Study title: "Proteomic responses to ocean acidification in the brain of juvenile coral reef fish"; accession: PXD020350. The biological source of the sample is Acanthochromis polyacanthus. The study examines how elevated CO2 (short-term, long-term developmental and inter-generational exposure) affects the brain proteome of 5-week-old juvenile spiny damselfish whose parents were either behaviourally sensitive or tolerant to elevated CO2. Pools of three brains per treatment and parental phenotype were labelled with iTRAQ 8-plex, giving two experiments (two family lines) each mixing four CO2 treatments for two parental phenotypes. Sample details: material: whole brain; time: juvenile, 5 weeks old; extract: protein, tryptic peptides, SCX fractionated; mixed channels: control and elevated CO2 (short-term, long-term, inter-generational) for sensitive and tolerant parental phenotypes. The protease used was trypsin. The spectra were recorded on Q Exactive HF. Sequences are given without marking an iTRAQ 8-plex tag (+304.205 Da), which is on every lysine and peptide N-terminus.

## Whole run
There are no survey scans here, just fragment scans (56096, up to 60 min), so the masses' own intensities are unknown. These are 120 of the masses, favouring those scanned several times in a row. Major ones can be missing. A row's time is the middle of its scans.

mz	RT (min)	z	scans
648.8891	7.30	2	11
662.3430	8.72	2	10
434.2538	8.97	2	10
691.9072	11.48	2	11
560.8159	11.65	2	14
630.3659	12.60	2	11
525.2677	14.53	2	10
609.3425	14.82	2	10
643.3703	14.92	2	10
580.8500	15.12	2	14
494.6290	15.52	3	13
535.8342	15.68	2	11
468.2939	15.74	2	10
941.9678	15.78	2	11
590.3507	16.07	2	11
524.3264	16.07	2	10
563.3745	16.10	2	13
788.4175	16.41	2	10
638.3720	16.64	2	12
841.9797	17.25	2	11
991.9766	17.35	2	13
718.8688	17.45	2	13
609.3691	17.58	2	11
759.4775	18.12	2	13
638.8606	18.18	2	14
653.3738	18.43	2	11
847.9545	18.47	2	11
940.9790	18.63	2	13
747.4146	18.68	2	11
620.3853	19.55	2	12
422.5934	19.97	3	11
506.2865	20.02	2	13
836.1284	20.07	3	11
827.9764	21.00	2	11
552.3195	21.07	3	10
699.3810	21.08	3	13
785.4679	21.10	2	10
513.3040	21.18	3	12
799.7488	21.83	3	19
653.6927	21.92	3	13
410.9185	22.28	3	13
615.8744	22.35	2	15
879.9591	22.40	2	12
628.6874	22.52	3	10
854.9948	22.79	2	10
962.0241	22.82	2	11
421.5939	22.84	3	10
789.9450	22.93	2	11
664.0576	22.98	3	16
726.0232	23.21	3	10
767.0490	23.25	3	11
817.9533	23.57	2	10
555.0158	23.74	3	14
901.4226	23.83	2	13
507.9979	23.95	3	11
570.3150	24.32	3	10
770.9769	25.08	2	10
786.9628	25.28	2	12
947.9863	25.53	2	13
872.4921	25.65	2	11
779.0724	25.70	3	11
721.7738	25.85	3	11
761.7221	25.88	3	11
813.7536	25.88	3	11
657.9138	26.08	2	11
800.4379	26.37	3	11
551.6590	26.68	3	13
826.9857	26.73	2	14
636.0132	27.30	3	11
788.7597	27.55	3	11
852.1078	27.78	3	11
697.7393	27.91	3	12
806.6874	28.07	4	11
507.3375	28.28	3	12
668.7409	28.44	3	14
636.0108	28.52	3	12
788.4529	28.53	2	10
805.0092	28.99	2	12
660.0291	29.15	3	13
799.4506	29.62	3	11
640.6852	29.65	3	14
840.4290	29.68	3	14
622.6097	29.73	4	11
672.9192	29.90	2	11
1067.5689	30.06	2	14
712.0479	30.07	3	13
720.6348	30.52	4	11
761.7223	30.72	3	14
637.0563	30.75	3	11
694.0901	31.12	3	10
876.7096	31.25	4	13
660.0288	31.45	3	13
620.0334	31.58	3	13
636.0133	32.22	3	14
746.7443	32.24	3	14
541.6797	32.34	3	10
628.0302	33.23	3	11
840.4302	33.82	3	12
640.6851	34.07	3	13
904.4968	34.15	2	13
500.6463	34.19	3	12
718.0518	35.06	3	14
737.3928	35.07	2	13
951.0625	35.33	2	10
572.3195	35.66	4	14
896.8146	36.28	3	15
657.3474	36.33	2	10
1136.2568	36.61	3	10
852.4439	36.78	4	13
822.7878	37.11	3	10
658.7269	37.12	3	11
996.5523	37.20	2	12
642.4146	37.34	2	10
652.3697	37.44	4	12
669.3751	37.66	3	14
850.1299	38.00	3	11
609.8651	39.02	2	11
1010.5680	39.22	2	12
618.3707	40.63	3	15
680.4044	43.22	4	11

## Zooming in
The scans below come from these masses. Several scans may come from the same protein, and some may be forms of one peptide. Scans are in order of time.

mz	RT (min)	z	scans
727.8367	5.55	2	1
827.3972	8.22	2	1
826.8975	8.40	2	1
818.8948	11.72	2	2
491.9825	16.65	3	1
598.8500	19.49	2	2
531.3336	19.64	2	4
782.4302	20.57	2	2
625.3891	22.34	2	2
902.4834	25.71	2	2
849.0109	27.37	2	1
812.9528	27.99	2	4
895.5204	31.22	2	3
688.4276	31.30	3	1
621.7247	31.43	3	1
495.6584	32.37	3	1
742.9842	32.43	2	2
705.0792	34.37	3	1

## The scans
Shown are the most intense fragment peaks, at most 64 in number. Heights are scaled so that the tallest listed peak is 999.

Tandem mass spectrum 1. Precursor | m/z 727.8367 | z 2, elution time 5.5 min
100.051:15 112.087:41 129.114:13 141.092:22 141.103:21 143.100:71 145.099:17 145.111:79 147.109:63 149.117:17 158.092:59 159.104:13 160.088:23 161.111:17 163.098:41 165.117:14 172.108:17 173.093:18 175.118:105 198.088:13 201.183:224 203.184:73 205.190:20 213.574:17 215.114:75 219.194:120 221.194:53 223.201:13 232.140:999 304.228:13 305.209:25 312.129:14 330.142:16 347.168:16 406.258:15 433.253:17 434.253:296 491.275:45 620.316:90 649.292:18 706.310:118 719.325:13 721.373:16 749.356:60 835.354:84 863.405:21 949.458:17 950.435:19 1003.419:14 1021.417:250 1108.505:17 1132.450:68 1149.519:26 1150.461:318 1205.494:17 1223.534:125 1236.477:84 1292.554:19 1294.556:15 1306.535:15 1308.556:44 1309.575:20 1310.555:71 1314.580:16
Possible identities:
1) EGEEGGSGTDGR, very high, 99%
Labelled peaks:
232.14	y2+
434.25	b1+
1021.42	y11+
1223.53	b10+
706.31	y8+
175.12	y1+
620.32	b3+
835.35	y9+
215.11	y2-NH3+
749.36	b4+
158.09	y1-NH3+
491.28	b2+
112.09	imm(R-NH3)
863.41	b6+
950.44	b7+
649.29	y7+
1108.51	b9+
347.17	y3+
330.14	y3-NH3+
406.26	a1+
1003.42	y11-H2O+
129.11	imm(R)
719.33	prec-NH3++

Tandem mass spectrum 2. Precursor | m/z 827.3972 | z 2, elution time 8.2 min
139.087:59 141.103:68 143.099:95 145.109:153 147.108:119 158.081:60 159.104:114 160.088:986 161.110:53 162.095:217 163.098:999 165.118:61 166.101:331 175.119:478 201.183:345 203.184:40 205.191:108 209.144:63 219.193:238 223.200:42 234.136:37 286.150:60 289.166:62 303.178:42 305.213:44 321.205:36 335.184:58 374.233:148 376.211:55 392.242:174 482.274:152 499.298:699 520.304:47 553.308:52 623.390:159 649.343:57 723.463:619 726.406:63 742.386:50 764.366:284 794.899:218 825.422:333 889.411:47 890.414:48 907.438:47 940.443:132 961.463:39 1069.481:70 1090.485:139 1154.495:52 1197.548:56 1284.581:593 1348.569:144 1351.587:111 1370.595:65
Possible identities:
1) SQEDM[Oxidation]NEPVQR via the M+1 peak, very high, 99%
Labelled peaks:
499.30	y4+
175.12	y1+
825.42	y7-CH4SO+
764.37	b4+
794.90	prec-CH4SO++
392.24	b1+
482.27	y4-NH3+
940.44	y8-CH4SO+
286.15	y2-NH3+
649.34	b3+
1197.55	y10-CH4SO+
1154.50	b7+
742.39	y6+
890.41	y7+ isotope
889.41	y7+
520.30	b2+
305.21	cleaved tag
303.18	y2+

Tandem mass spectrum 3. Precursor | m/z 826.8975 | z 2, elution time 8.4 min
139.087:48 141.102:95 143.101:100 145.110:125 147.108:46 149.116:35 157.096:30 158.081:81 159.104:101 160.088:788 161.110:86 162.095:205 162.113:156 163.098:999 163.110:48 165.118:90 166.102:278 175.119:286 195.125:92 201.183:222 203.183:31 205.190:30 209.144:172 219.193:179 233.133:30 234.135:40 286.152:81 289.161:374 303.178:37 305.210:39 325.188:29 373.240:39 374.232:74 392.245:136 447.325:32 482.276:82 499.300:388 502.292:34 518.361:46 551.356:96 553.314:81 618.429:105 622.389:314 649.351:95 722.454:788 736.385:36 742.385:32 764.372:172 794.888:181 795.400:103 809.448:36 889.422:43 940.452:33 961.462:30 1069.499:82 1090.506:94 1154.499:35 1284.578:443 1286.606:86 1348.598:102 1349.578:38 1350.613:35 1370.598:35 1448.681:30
Possible identities:
1) SQEDM[Oxidation]NEPVQR, very high, 99%
Labelled peaks:
499.30	y4+
175.12	y1+
764.37	b4+
392.25	b1+
649.35	b3+
482.28	y4-NH3+
1069.50	y9-CH4SO+
286.15	y2-NH3+
889.42	y7+
303.18	y2+
1154.50	b7+
1350.61	b9+
502.29	b2-H2O+
940.45	y8-CH4SO+
742.39	y6+

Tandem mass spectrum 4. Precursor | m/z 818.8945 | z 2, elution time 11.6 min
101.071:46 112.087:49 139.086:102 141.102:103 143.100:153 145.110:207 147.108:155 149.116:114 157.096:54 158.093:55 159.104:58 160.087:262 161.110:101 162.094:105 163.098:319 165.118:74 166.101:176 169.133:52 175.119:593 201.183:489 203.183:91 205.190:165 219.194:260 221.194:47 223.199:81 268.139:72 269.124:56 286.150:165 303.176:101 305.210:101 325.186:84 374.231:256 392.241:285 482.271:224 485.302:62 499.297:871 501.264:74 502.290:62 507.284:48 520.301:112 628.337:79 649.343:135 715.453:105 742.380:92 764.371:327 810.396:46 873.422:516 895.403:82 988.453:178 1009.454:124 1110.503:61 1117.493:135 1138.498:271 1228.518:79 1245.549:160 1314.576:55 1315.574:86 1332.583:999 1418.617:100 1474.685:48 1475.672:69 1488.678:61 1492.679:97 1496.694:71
Against scan 3, the neutral mass is about 16.01 Da lighter. Shared peaks include that scan's b1+, b3+, b4+, y1+, y2+, y4+ and y6+. Moved by the same mass: scan 3's b7+ to 1138.50, y7+ to 873.42.
Possible identities:
1) SQEDMNEPVQR, very high, 99%
Labelled peaks:
499.30	y4+
175.12	y1+
873.42	y7+
764.37	b4+
392.24	b1+
1138.50	b7+
482.27	y4-NH3+
988.45	y8+
286.15	y2-NH3+
1245.55	y10+
649.34	b3+
1117.49	y9+
1009.45	b6+
520.30	b2+
305.21	cleaved tag
303.18	y2+
742.38	y6+
325.19	internal PVQ
895.40	b5+
1228.52	y10-NH3+
628.34	y5+
502.29	b2-H2O+
1110.50	a7+
158.09	y1-NH3+
112.09	imm(R-NH3)
101.07	imm(Q)

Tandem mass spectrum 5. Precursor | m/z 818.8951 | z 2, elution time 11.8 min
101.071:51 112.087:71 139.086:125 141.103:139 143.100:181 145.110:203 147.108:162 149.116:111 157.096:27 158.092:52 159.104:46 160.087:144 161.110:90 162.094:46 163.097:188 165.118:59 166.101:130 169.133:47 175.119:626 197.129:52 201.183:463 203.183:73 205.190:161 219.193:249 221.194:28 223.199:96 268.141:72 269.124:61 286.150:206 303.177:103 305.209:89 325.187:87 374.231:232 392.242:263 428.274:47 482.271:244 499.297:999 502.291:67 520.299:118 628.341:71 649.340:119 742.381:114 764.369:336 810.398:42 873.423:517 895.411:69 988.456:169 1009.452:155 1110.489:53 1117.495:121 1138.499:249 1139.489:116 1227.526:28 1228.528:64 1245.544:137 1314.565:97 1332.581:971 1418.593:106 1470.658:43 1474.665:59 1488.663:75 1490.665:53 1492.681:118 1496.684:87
Same precursor as scan 4 and at about the same time. The peaks in common include that scan's y2+, y4+, y5+, y6+, y7+, y8+, y9+ and y10+.
Possible identities:
1) SQEDMNEPVQR, very high, 99%
Labelled peaks:
499.30	y4+
175.12	y1+
873.42	y7+
764.37	b4+
392.24	b1+
1138.50	b7+
482.27	y4-NH3+
286.15	y2-NH3+
988.46	y8+
1009.45	b6+
1245.54	y10+
1117.50	y9+
649.34	b3+
520.30	b2+
742.38	y6+
303.18	y2+
305.21	cleaved tag
325.19	internal PVQ
112.09	imm(R-NH3)
628.34	y5+
895.41	b5+
502.29	b2-H2O+
1228.53	y10-NH3+
197.13	internal PV
158.09	y1-NH3+
101.07	imm(Q)
169.13	internal PV-CO
1227.53	y10-H2O+

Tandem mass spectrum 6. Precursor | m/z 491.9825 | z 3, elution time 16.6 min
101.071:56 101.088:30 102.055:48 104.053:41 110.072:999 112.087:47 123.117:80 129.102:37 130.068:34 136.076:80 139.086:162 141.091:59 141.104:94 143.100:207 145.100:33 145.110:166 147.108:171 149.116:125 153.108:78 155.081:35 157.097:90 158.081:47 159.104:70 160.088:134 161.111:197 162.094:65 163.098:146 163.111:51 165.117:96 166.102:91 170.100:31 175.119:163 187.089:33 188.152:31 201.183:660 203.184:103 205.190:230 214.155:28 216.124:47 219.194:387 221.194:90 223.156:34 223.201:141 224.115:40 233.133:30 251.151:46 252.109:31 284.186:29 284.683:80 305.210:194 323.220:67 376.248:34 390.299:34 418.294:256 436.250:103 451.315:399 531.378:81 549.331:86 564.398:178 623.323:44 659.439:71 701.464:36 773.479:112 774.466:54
Possible identities:
1) LLQNHLK, very high, 99%
Labelled peaks:
110.07	imm(H)
451.32	y1+
418.29	b1+
305.21	cleaved tag
564.40	y2+
773.48	b4+
531.38	b2+
659.44	b3+
101.07	imm(Q)
701.46	y3+
390.30	a1+

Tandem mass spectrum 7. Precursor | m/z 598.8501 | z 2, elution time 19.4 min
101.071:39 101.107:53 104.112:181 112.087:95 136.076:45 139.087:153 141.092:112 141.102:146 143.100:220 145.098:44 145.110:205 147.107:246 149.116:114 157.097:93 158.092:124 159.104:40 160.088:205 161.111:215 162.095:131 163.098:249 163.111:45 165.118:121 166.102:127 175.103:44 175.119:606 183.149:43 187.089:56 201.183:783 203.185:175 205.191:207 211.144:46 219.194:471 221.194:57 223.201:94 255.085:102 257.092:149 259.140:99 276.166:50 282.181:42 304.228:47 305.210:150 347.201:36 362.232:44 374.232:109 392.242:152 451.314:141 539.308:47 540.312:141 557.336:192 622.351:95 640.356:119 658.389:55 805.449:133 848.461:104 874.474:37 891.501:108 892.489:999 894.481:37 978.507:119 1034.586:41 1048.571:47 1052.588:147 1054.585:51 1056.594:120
Possible identities:
1) SFTPLATR, very high, 99%
Labelled peaks:
175.12	y1+
557.34	y5+
392.24	b1+
305.21	cleaved tag
540.31	y5-NH3+
805.45	y7+
158.09	y1-NH3+
640.36	b3+
259.14	y2-NH3+
112.09	imm(R-NH3)
622.35	b3-H2O+
658.39	y6+
276.17	y2+
539.31	b2+
347.20	y3+

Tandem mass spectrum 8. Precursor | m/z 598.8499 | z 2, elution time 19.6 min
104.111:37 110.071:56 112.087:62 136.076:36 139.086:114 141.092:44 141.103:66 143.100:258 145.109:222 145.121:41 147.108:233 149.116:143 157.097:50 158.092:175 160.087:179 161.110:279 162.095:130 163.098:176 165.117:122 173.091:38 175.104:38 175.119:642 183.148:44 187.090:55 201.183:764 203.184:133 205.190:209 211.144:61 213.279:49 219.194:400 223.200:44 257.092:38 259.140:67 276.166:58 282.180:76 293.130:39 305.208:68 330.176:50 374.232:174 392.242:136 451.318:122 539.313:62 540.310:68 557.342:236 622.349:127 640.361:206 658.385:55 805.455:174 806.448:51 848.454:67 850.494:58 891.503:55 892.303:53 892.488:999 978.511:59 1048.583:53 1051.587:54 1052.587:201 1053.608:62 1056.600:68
The same precursor as scan 7 and at about the same time. Recurring here: scan 7's b1+, b2+, b3+, y1+, y2+, y5+, y6+ and y7+.
Possible identities:
1) SFTPLATR, very high, 99%
Labelled peaks:
175.12	y1+
557.34	y5+
640.36	b3+
158.09	y1-NH3+
805.46	y7+
392.24	b1+
622.35	b3-H2O+
282.18	internal PLA
540.31	y5-NH3+
259.14	y2-NH3+
112.09	imm(R-NH3)
539.31	b2+
850.49	b5+
276.17	y2+
658.39	y6+
330.18	y3-NH3+

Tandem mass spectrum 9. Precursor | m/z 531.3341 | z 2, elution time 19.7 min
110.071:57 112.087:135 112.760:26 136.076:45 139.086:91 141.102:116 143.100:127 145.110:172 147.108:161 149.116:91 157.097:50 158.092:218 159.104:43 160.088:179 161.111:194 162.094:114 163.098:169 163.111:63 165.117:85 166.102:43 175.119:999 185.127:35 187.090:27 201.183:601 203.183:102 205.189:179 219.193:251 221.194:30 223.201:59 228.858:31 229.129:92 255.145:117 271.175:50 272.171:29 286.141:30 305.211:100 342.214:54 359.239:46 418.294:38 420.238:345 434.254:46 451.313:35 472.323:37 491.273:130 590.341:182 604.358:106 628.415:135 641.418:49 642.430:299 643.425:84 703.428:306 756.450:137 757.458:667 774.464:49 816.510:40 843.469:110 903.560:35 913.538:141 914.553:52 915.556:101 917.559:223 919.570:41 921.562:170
Possible identities:
1) EGIVALR, low, 50%
2) DAVLLAR, very low, 20%
The fragments do not clearly separate these candidates.
Labelled peaks under the best match:
175.12	y1+
703.43	b4+
158.09	y1-NH3+
756.45	b5-H2O+
628.42	y6+
112.09	imm(R-NH3)
491.27	b2+
604.36	b3+
305.21	cleaved tag
342.21	y3-NH3+
271.18	y2-NH3+
774.46	b5+
434.25	b1+
359.24	y3+

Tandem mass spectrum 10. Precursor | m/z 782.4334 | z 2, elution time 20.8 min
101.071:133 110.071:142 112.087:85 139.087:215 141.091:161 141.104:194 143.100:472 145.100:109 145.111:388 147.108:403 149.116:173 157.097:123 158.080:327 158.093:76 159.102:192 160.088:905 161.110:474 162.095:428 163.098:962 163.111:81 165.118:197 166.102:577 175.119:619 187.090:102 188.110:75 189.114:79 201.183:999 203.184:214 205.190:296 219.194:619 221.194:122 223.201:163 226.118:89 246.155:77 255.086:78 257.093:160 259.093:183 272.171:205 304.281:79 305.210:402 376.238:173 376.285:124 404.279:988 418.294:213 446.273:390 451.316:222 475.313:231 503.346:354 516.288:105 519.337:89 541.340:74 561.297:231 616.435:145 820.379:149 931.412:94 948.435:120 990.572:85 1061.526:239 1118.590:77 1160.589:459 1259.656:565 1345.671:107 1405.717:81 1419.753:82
Possible identities:
1) VVIQGSDDIASR, very high, 99%
Labelled peaks:
404.28	b1+
175.12	y1+
1160.59	y11+
305.21	cleaved tag
446.27	y4+
503.35	b2+
1061.53	y10+
561.30	y5+
820.38	y8+
616.44	b3+
101.07	imm(Q)
376.29	a1+
948.44	y9+
931.41	y9-NH3+
112.09	imm(R-NH3)
1118.59	b8+
158.09	y1-NH3+

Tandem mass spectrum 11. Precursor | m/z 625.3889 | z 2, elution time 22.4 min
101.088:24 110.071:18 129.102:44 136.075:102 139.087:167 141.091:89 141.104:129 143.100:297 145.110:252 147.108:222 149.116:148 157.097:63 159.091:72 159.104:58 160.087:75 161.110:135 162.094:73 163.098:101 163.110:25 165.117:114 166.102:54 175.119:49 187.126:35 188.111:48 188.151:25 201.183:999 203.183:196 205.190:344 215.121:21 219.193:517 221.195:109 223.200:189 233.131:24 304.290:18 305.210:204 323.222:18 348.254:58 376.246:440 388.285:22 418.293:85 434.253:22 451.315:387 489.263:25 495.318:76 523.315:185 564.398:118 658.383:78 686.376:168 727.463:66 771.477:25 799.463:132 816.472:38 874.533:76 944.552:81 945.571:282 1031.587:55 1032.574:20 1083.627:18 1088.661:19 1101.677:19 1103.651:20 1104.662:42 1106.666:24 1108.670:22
Possible identities: not identified

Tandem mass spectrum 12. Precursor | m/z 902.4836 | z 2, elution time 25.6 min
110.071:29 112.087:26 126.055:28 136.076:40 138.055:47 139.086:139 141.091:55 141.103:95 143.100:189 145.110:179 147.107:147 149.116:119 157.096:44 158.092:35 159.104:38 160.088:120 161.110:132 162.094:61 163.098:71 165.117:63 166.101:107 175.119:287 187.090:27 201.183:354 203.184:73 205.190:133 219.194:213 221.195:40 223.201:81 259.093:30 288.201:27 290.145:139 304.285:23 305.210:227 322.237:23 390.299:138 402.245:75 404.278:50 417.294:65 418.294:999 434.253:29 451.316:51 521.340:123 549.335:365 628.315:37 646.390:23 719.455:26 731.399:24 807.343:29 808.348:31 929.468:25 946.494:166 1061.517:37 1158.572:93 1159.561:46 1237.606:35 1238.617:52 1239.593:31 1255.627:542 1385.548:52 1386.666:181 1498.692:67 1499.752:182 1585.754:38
Possible identities:
1) LMPPDNTTVENLR, very high, 99%
Labelled peaks:
418.29	b1+
1255.63	y11+
549.34	b2+
175.12	y1+
305.21	cleaved tag
1499.75	b11-NH3+
1386.67	y12+
946.49	y8+
390.30	a1+
521.34	a2+
1158.57	y10+
402.25	y3+
1238.62	y11-H2O+ isotope
1061.52	y9+
628.32	y11++
1237.61	y11-H2O+
158.09	y1-NH3+
288.20	y2+
112.09	imm(R-NH3)
929.47	y8-NH3+
731.40	y6+
646.39	b3+

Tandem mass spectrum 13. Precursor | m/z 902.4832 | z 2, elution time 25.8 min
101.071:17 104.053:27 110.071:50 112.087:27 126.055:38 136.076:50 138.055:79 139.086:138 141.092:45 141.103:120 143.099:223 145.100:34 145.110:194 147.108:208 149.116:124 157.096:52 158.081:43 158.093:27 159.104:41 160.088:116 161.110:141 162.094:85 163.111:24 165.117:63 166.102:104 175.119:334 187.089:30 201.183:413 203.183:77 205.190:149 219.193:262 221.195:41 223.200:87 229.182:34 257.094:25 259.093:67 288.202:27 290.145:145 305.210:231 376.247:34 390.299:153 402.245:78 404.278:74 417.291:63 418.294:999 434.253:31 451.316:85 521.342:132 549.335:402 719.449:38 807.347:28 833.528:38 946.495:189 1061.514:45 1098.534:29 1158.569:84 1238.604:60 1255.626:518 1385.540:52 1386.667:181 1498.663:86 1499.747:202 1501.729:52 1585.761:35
The same precursor as scan 12 and at about the same time. Shared peaks include that scan's y1+, y2+, y3+, y8+, y9+, y10+, y11+ and y12+.
Possible identities:
1) LMPPDNTTVENLR, very high, 99%
Labelled peaks:
418.29	b1+
1255.63	y11+
549.34	b2+
175.12	y1+
305.21	cleaved tag
1499.75	b11-NH3+
946.50	y8+
1386.67	y12+
390.30	a1+
521.34	a2+
1158.57	y10+
402.25	y3+
1238.60	y11-NH3+
1061.51	y9+
112.09	imm(R-NH3)
288.20	y2+
158.09	y1-NH3+
104.05	imm(M)

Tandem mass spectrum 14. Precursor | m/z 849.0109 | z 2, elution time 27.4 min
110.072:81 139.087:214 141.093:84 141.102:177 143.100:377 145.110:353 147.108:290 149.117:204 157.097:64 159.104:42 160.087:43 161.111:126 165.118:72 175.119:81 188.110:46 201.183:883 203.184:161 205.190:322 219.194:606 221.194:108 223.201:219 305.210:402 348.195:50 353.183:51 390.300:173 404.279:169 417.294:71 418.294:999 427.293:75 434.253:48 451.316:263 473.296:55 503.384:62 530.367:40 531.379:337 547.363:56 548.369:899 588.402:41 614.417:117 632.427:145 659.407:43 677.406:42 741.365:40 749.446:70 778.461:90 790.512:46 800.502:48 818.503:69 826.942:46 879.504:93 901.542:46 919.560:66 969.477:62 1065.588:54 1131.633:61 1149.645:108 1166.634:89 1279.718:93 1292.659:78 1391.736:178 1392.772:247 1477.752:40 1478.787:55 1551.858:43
Possible identities:
1) IITWTTEPK, very high, 99%
Labelled peaks:
418.29	b1+
548.37	y2+
305.21	cleaved tag
531.38	b2+
451.32	y1+
390.30	a1+
632.43	b3+
614.42	b3-H2O+
1149.65	b7+
879.50	y5+
1279.72	y8+
778.46	y4+
1166.63	y7+
818.50	b4+
919.56	b5+
503.38	a2+
1131.63	b7-H2O+
1065.59	y6+
800.50	b4-H2O+
790.51	a4+
901.54	b5-H2O+
659.41	y3-H2O+
677.41	y3+

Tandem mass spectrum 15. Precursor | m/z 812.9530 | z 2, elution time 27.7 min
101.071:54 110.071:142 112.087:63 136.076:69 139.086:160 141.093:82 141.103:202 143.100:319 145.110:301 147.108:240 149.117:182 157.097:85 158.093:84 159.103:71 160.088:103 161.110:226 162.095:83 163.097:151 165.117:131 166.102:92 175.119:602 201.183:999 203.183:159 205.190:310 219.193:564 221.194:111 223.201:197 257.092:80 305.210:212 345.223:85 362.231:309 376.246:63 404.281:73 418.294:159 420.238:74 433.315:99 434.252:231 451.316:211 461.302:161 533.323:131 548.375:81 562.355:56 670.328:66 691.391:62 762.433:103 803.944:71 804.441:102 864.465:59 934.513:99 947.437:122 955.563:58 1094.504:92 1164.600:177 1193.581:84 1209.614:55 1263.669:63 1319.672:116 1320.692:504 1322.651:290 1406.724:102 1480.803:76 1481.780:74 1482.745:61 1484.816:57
Possible identities:
1) GVTEAIQNFSVR, very high, 99%
Labelled peaks:
175.12	y1+
362.23	b1+
1164.60	y10+
461.30	b2+
762.43	b5+
804.44	prec-NH3++
934.51	y8+
433.32	a2+
158.09	y1-NH3+
803.94	prec-H2O++
1263.67	y11+
112.09	imm(R-NH3)
691.39	b4+
562.36	b3+
101.07	imm(Q)

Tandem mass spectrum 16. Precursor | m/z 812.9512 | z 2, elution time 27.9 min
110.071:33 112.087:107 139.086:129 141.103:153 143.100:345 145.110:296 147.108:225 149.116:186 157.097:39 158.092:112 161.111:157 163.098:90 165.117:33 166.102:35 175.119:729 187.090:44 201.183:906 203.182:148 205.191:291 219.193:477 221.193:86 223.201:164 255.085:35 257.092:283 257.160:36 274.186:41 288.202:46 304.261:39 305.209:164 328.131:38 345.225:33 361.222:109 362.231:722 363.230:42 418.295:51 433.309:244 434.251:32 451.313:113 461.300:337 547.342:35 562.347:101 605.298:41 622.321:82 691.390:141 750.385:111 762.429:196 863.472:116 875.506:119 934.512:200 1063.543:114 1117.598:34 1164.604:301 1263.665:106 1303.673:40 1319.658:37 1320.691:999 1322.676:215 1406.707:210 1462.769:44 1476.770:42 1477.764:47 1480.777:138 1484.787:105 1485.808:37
Same precursor as scan 15 and at about the same time. Recurring here: that scan's b2+, b3+, b4+, b5+, y1+, y8+, y10+ and y11+.
Possible identities:
1) GVTEAIQNFSVR, very high, 99%
Labelled peaks:
175.12	y1+
362.23	b1+
461.30	b2+
1164.60	y10+
433.31	a2+
934.51	y8+
762.43	b5+
305.21	cleaved tag
691.39	b4+
875.51	b6+
863.47	y7+
1063.54	y9+
158.09	y1-NH3+
750.39	y6+
361.22	y3+
112.09	imm(R-NH3)
1263.67	y11+
562.35	b3+
622.32	y5+
274.19	y2+
605.30	y5-NH3+
257.16	y2-NH3+
1117.60	b8+

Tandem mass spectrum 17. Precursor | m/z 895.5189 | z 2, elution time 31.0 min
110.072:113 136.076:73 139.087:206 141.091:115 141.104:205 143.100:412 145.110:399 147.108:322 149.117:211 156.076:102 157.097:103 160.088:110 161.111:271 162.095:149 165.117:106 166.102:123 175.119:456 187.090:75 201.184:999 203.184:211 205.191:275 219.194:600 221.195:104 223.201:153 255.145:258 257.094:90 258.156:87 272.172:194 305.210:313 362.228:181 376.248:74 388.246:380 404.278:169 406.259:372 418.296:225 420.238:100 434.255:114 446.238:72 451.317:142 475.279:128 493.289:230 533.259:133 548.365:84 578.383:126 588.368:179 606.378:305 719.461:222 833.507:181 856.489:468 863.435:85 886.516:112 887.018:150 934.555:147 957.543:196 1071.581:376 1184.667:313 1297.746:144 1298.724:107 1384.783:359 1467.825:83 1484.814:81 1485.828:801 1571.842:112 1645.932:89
Possible identities:
1) TSLLNTPLLSSSPR, very high, 99%
Labelled peaks:
856.49	y8+
175.12	y1+
1071.58	y10+
406.26	b1+
1384.78	y13+
305.21	cleaved tag
1184.67	y11+
606.38	b3+
255.15	y2-NH3+
493.29	b2+
719.46	b4+
957.54	y9+
272.17	y2+
833.51	b5+
588.37	b3-H2O+
887.02	prec-NH3++
934.56	b6+
1297.75	y12+
475.28	b2-H2O+
578.38	a3+
886.52	prec-H2O++
420.24	y8-NH3++
446.24	y4+

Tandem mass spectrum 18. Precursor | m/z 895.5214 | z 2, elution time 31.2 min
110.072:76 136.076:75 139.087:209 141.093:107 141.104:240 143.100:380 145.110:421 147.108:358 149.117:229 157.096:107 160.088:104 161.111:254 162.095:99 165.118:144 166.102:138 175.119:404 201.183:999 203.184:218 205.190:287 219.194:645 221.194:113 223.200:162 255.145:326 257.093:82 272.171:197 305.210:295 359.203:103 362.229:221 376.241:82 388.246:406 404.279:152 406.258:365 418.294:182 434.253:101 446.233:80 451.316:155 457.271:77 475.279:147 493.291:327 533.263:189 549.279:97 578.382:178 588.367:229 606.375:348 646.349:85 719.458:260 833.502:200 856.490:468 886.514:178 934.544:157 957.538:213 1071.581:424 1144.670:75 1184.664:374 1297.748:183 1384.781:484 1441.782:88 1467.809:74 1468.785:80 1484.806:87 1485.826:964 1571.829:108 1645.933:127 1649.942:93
Same precursor as scan 17 and at about the same time. The peaks in common include that scan's y2+, y4+, y8+, y9+, y10+, y11+, y12+ and y13+.
Possible identities:
1) TSLLNTPLLSSSPR, very high, 99%
Labelled peaks:
1384.78	y13+
856.49	y8+
1071.58	y10+
175.12	y1+
1184.66	y11+
406.26	b1+
606.38	b3+
493.29	b2+
255.15	y2-NH3+
305.21	cleaved tag
719.46	b4+
588.37	b3-H2O+
957.54	y9+
833.50	b5+
272.17	y2+
533.26	y5+
1297.75	y12+
886.51	prec-H2O++
578.38	a3+
934.54	b6+
475.28	b2-H2O+
359.20	y3+
646.35	y6+
446.23	y4+
1144.67	b8+

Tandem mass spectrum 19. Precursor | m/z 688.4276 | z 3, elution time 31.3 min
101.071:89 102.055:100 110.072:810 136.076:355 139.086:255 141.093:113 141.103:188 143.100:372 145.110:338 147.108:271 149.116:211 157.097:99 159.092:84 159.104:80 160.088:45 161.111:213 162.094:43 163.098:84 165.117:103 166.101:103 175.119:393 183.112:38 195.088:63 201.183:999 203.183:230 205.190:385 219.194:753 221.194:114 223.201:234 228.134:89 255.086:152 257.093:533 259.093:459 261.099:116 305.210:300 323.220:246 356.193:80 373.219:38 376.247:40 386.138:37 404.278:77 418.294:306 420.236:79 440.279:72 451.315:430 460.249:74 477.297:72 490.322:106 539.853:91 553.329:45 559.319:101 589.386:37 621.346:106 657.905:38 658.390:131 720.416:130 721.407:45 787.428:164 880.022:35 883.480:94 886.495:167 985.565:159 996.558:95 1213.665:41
Possible identities:
1) LKEVVVEVVSPTR, very high, 99%
Labelled peaks:
175.12	y1+
418.29	b1+
305.21	cleaved tag
886.50	y8+
787.43	y7+
985.57	y9+
658.39	y6+
490.32	b3++
559.32	y5+
102.06	imm(E)
539.85	b4++
356.19	y3-NH3+
460.25	y4+
1213.67	y11+
373.22	y3+
589.39	b5++

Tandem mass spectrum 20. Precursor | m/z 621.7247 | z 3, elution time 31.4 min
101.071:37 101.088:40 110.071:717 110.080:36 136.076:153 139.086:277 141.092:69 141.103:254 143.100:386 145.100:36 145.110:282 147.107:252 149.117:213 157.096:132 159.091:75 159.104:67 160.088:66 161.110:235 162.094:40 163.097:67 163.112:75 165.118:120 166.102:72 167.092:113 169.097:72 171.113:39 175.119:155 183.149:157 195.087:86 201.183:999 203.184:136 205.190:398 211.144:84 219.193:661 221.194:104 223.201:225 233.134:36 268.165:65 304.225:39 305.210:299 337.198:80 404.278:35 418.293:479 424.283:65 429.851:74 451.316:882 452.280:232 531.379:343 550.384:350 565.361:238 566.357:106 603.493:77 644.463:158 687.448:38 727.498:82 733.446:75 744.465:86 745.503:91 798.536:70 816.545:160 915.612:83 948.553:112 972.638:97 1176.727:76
Possible identities:
1) LLLTAVGFGHVK, very high, 99%
Labelled peaks:
451.32	y1+
110.07	imm(H)
418.29	b1+
550.38	y2+
531.38	b2+
305.21	cleaved tag
816.55	b5+
644.46	b3+
948.55	y6+
972.64	b7+
745.50	b4+
744.47	y4+
915.61	b6+
727.50	b4-H2O+
1176.73	b9+
798.54	b5-H2O+
687.45	y3+

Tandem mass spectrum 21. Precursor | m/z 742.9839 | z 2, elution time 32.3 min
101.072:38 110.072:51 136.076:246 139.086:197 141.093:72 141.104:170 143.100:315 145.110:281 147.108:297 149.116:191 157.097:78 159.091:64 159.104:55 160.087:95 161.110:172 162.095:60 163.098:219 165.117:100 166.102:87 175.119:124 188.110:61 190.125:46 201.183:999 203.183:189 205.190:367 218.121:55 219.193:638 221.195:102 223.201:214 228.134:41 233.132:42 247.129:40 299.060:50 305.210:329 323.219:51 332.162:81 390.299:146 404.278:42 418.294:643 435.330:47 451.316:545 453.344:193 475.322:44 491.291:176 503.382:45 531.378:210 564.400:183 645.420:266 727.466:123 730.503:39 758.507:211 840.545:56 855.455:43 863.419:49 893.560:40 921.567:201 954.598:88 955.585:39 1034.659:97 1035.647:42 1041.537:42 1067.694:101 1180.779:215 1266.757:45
Possible identities:
1) LLNLYIK, very high, 99%
Labelled peaks:
418.29	b1+
451.32	y1+
305.21	cleaved tag
645.42	b3+
136.08	imm(Y)
758.51	b4+
531.38	b2+
921.57	b5+
564.40	y2+
390.30	a1+
727.47	y3+
1034.66	b6+
954.60	y5+
840.55	y4+
503.38	a2+

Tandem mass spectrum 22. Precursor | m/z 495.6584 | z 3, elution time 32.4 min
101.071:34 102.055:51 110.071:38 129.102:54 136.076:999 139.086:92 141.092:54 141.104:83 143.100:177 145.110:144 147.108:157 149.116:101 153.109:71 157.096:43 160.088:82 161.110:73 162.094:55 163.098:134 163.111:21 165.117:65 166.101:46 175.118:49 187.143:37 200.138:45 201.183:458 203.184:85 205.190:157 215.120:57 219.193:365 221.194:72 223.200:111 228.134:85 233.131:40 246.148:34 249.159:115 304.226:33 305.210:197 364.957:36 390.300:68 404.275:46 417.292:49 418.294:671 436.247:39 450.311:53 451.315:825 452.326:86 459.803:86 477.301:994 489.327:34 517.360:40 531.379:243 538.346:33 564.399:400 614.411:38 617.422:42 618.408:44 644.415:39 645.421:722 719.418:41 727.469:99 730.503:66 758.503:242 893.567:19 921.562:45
Same neutral mass as scan 21, at another charge and at about the same time. Recurring here: that scan's b1+, b2+, b3+, b4+, b5+, y1+ and y2+.
Possible identities:
1) LLNLYIK, very high, 99%
Labelled peaks:
136.08	imm(Y)
451.32	y1+
645.42	b3+
418.29	b1+
564.40	y2+
531.38	b2+
758.50	b4+
305.21	cleaved tag
228.13	internal LN
390.30	a1+
200.14	internal LN-CO
921.56	b5+
617.42	a3+
893.57	a5+

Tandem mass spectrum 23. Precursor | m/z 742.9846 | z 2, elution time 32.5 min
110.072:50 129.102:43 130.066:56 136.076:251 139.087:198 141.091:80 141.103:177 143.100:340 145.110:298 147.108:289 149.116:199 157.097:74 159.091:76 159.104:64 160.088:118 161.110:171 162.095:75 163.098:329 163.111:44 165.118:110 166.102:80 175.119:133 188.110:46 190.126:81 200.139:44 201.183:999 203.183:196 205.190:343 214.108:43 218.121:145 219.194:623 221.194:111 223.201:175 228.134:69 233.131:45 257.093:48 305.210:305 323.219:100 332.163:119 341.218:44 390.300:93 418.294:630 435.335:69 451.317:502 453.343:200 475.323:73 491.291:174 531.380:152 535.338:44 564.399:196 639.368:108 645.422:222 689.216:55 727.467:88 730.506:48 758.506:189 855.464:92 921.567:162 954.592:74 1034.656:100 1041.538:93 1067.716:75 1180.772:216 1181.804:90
Same neutral mass as scan 22, in a different charge state and at about the same time. Shared peaks include scan 22's b1+, b2+, b3+, b4+, b5+, y1+ and y2+.
Possible identities:
1) LLNLYIK, very high, 99%
Labelled peaks:
418.29	b1+
451.32	y1+
305.21	cleaved tag
136.08	imm(Y)
645.42	b3+
564.40	y2+
758.51	b4+
921.57	b5+
531.38	b2+
1034.66	b6+
390.30	a1+
727.47	y3+
954.59	y5+
730.51	a4+
341.22	internal LNL

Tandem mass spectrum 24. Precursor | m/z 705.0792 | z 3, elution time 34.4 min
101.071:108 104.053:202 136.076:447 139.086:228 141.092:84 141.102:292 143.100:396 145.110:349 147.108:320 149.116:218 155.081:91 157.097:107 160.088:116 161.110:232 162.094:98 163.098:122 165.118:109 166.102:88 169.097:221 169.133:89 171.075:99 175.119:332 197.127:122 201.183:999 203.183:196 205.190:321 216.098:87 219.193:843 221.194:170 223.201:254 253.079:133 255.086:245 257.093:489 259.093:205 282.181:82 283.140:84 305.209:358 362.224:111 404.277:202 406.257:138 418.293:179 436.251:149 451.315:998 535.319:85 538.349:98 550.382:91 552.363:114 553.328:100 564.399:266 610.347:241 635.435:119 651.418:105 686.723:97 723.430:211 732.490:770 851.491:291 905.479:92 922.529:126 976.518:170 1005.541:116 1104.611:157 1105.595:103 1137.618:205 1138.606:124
Possible identities:
1) TFGLQATNMLPALK, very high, 99%
Labelled peaks:
451.32	y1+
732.49	y4+
305.21	cleaved tag
851.49	b5+
564.40	y2+
610.35	b3+
723.43	b4+
1137.62	b8+
104.05	imm(M)
406.26	b1+
922.53	b6+
635.44	y3+
101.07	imm(Q)
553.33	b2+
535.32	b2-H2O+
282.18	internal LPA

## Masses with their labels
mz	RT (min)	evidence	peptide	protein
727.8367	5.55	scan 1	EGEEGGSGTDGR	Cytoplasmic linker associated protein 2 (A0A3Q1FL67)
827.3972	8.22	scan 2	SQEDM[Oxidation]NEPVQR via the M+1 peak	Cytoplasmic linker associated protein 2 (A0A3Q1FL67)
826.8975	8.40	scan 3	SQEDM[Oxidation]NEPVQR	Cytoplasmic linker associated protein 2 (A0A3Q1FL67)
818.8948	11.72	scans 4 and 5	SQEDMNEPVQR	Cytoplasmic linker associated protein 2 (A0A3Q1FL67)
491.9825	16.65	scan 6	LLQNHLK	Cytoplasmic linker associated protein 2 (A0A3Q1FL67)
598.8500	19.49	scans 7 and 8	SFTPLATR	Cytoplasmic linker associated protein 2 (A0A3Q1FL67)
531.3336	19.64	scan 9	EGIVALR (only a guess)	Chaperonin containing TCP1, subunit 6A (zeta 1) (A0A3Q1FPK8), if the peptide is right
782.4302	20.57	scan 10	VVIQGSDDIASR	ubiquitinyl hydrolase 1 (A0A3Q1F548)
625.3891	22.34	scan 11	no label	-
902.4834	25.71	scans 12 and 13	LMPPDNTTVENLR	ubiquitinyl hydrolase 1 (A0A3Q1F548)
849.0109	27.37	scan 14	IITWTTEPK	Cytoplasmic linker associated protein 2 (A0A3Q1FL67)
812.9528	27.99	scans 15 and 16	GVTEAIQNFSVR	Cytoplasmic linker associated protein 2 (A0A3Q1FL67)
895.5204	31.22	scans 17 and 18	TSLLNTPLLSSSPR	Cytoplasmic linker associated protein 2 (A0A3Q1FL67)
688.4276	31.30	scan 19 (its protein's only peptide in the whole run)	LKEVVVEVVSPTR	trypsin (A0A3Q1FWM3) (rests on one peptide)
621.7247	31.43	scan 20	LLLTAVGFGHVK	ubiquitinyl hydrolase 1 (A0A3Q1F548)
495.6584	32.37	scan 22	LLNLYIK	Cytoplasmic linker associated protein 2 (A0A3Q1FL67)
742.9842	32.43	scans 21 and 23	LLNLYIK	Cytoplasmic linker associated protein 2 (A0A3Q1FL67)
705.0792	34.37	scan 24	TFGLQATNMLPALK	COQ6

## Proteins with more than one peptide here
- Scans 1, 2, 3, 4, 5, 6, 7, 8, 14, 15, 16, 17, 18, 21, 22 and 23: 8 peptides of Cytoplasmic linker associated protein 2 (A0A3Q1FL67). These scans cover residues 765-772, 1066-1074, 1115-1121, 1184-1206, 1208-1219, 1235-1248 and 1495-1501 of its 1517 residues.
- Scans 10, 12, 13 and 20: 3 peptides of ubiquitinyl hydrolase 1 (A0A3Q1F548). These scans cover residues 330-341, 599-611 and 710-721 of its 2074 residues.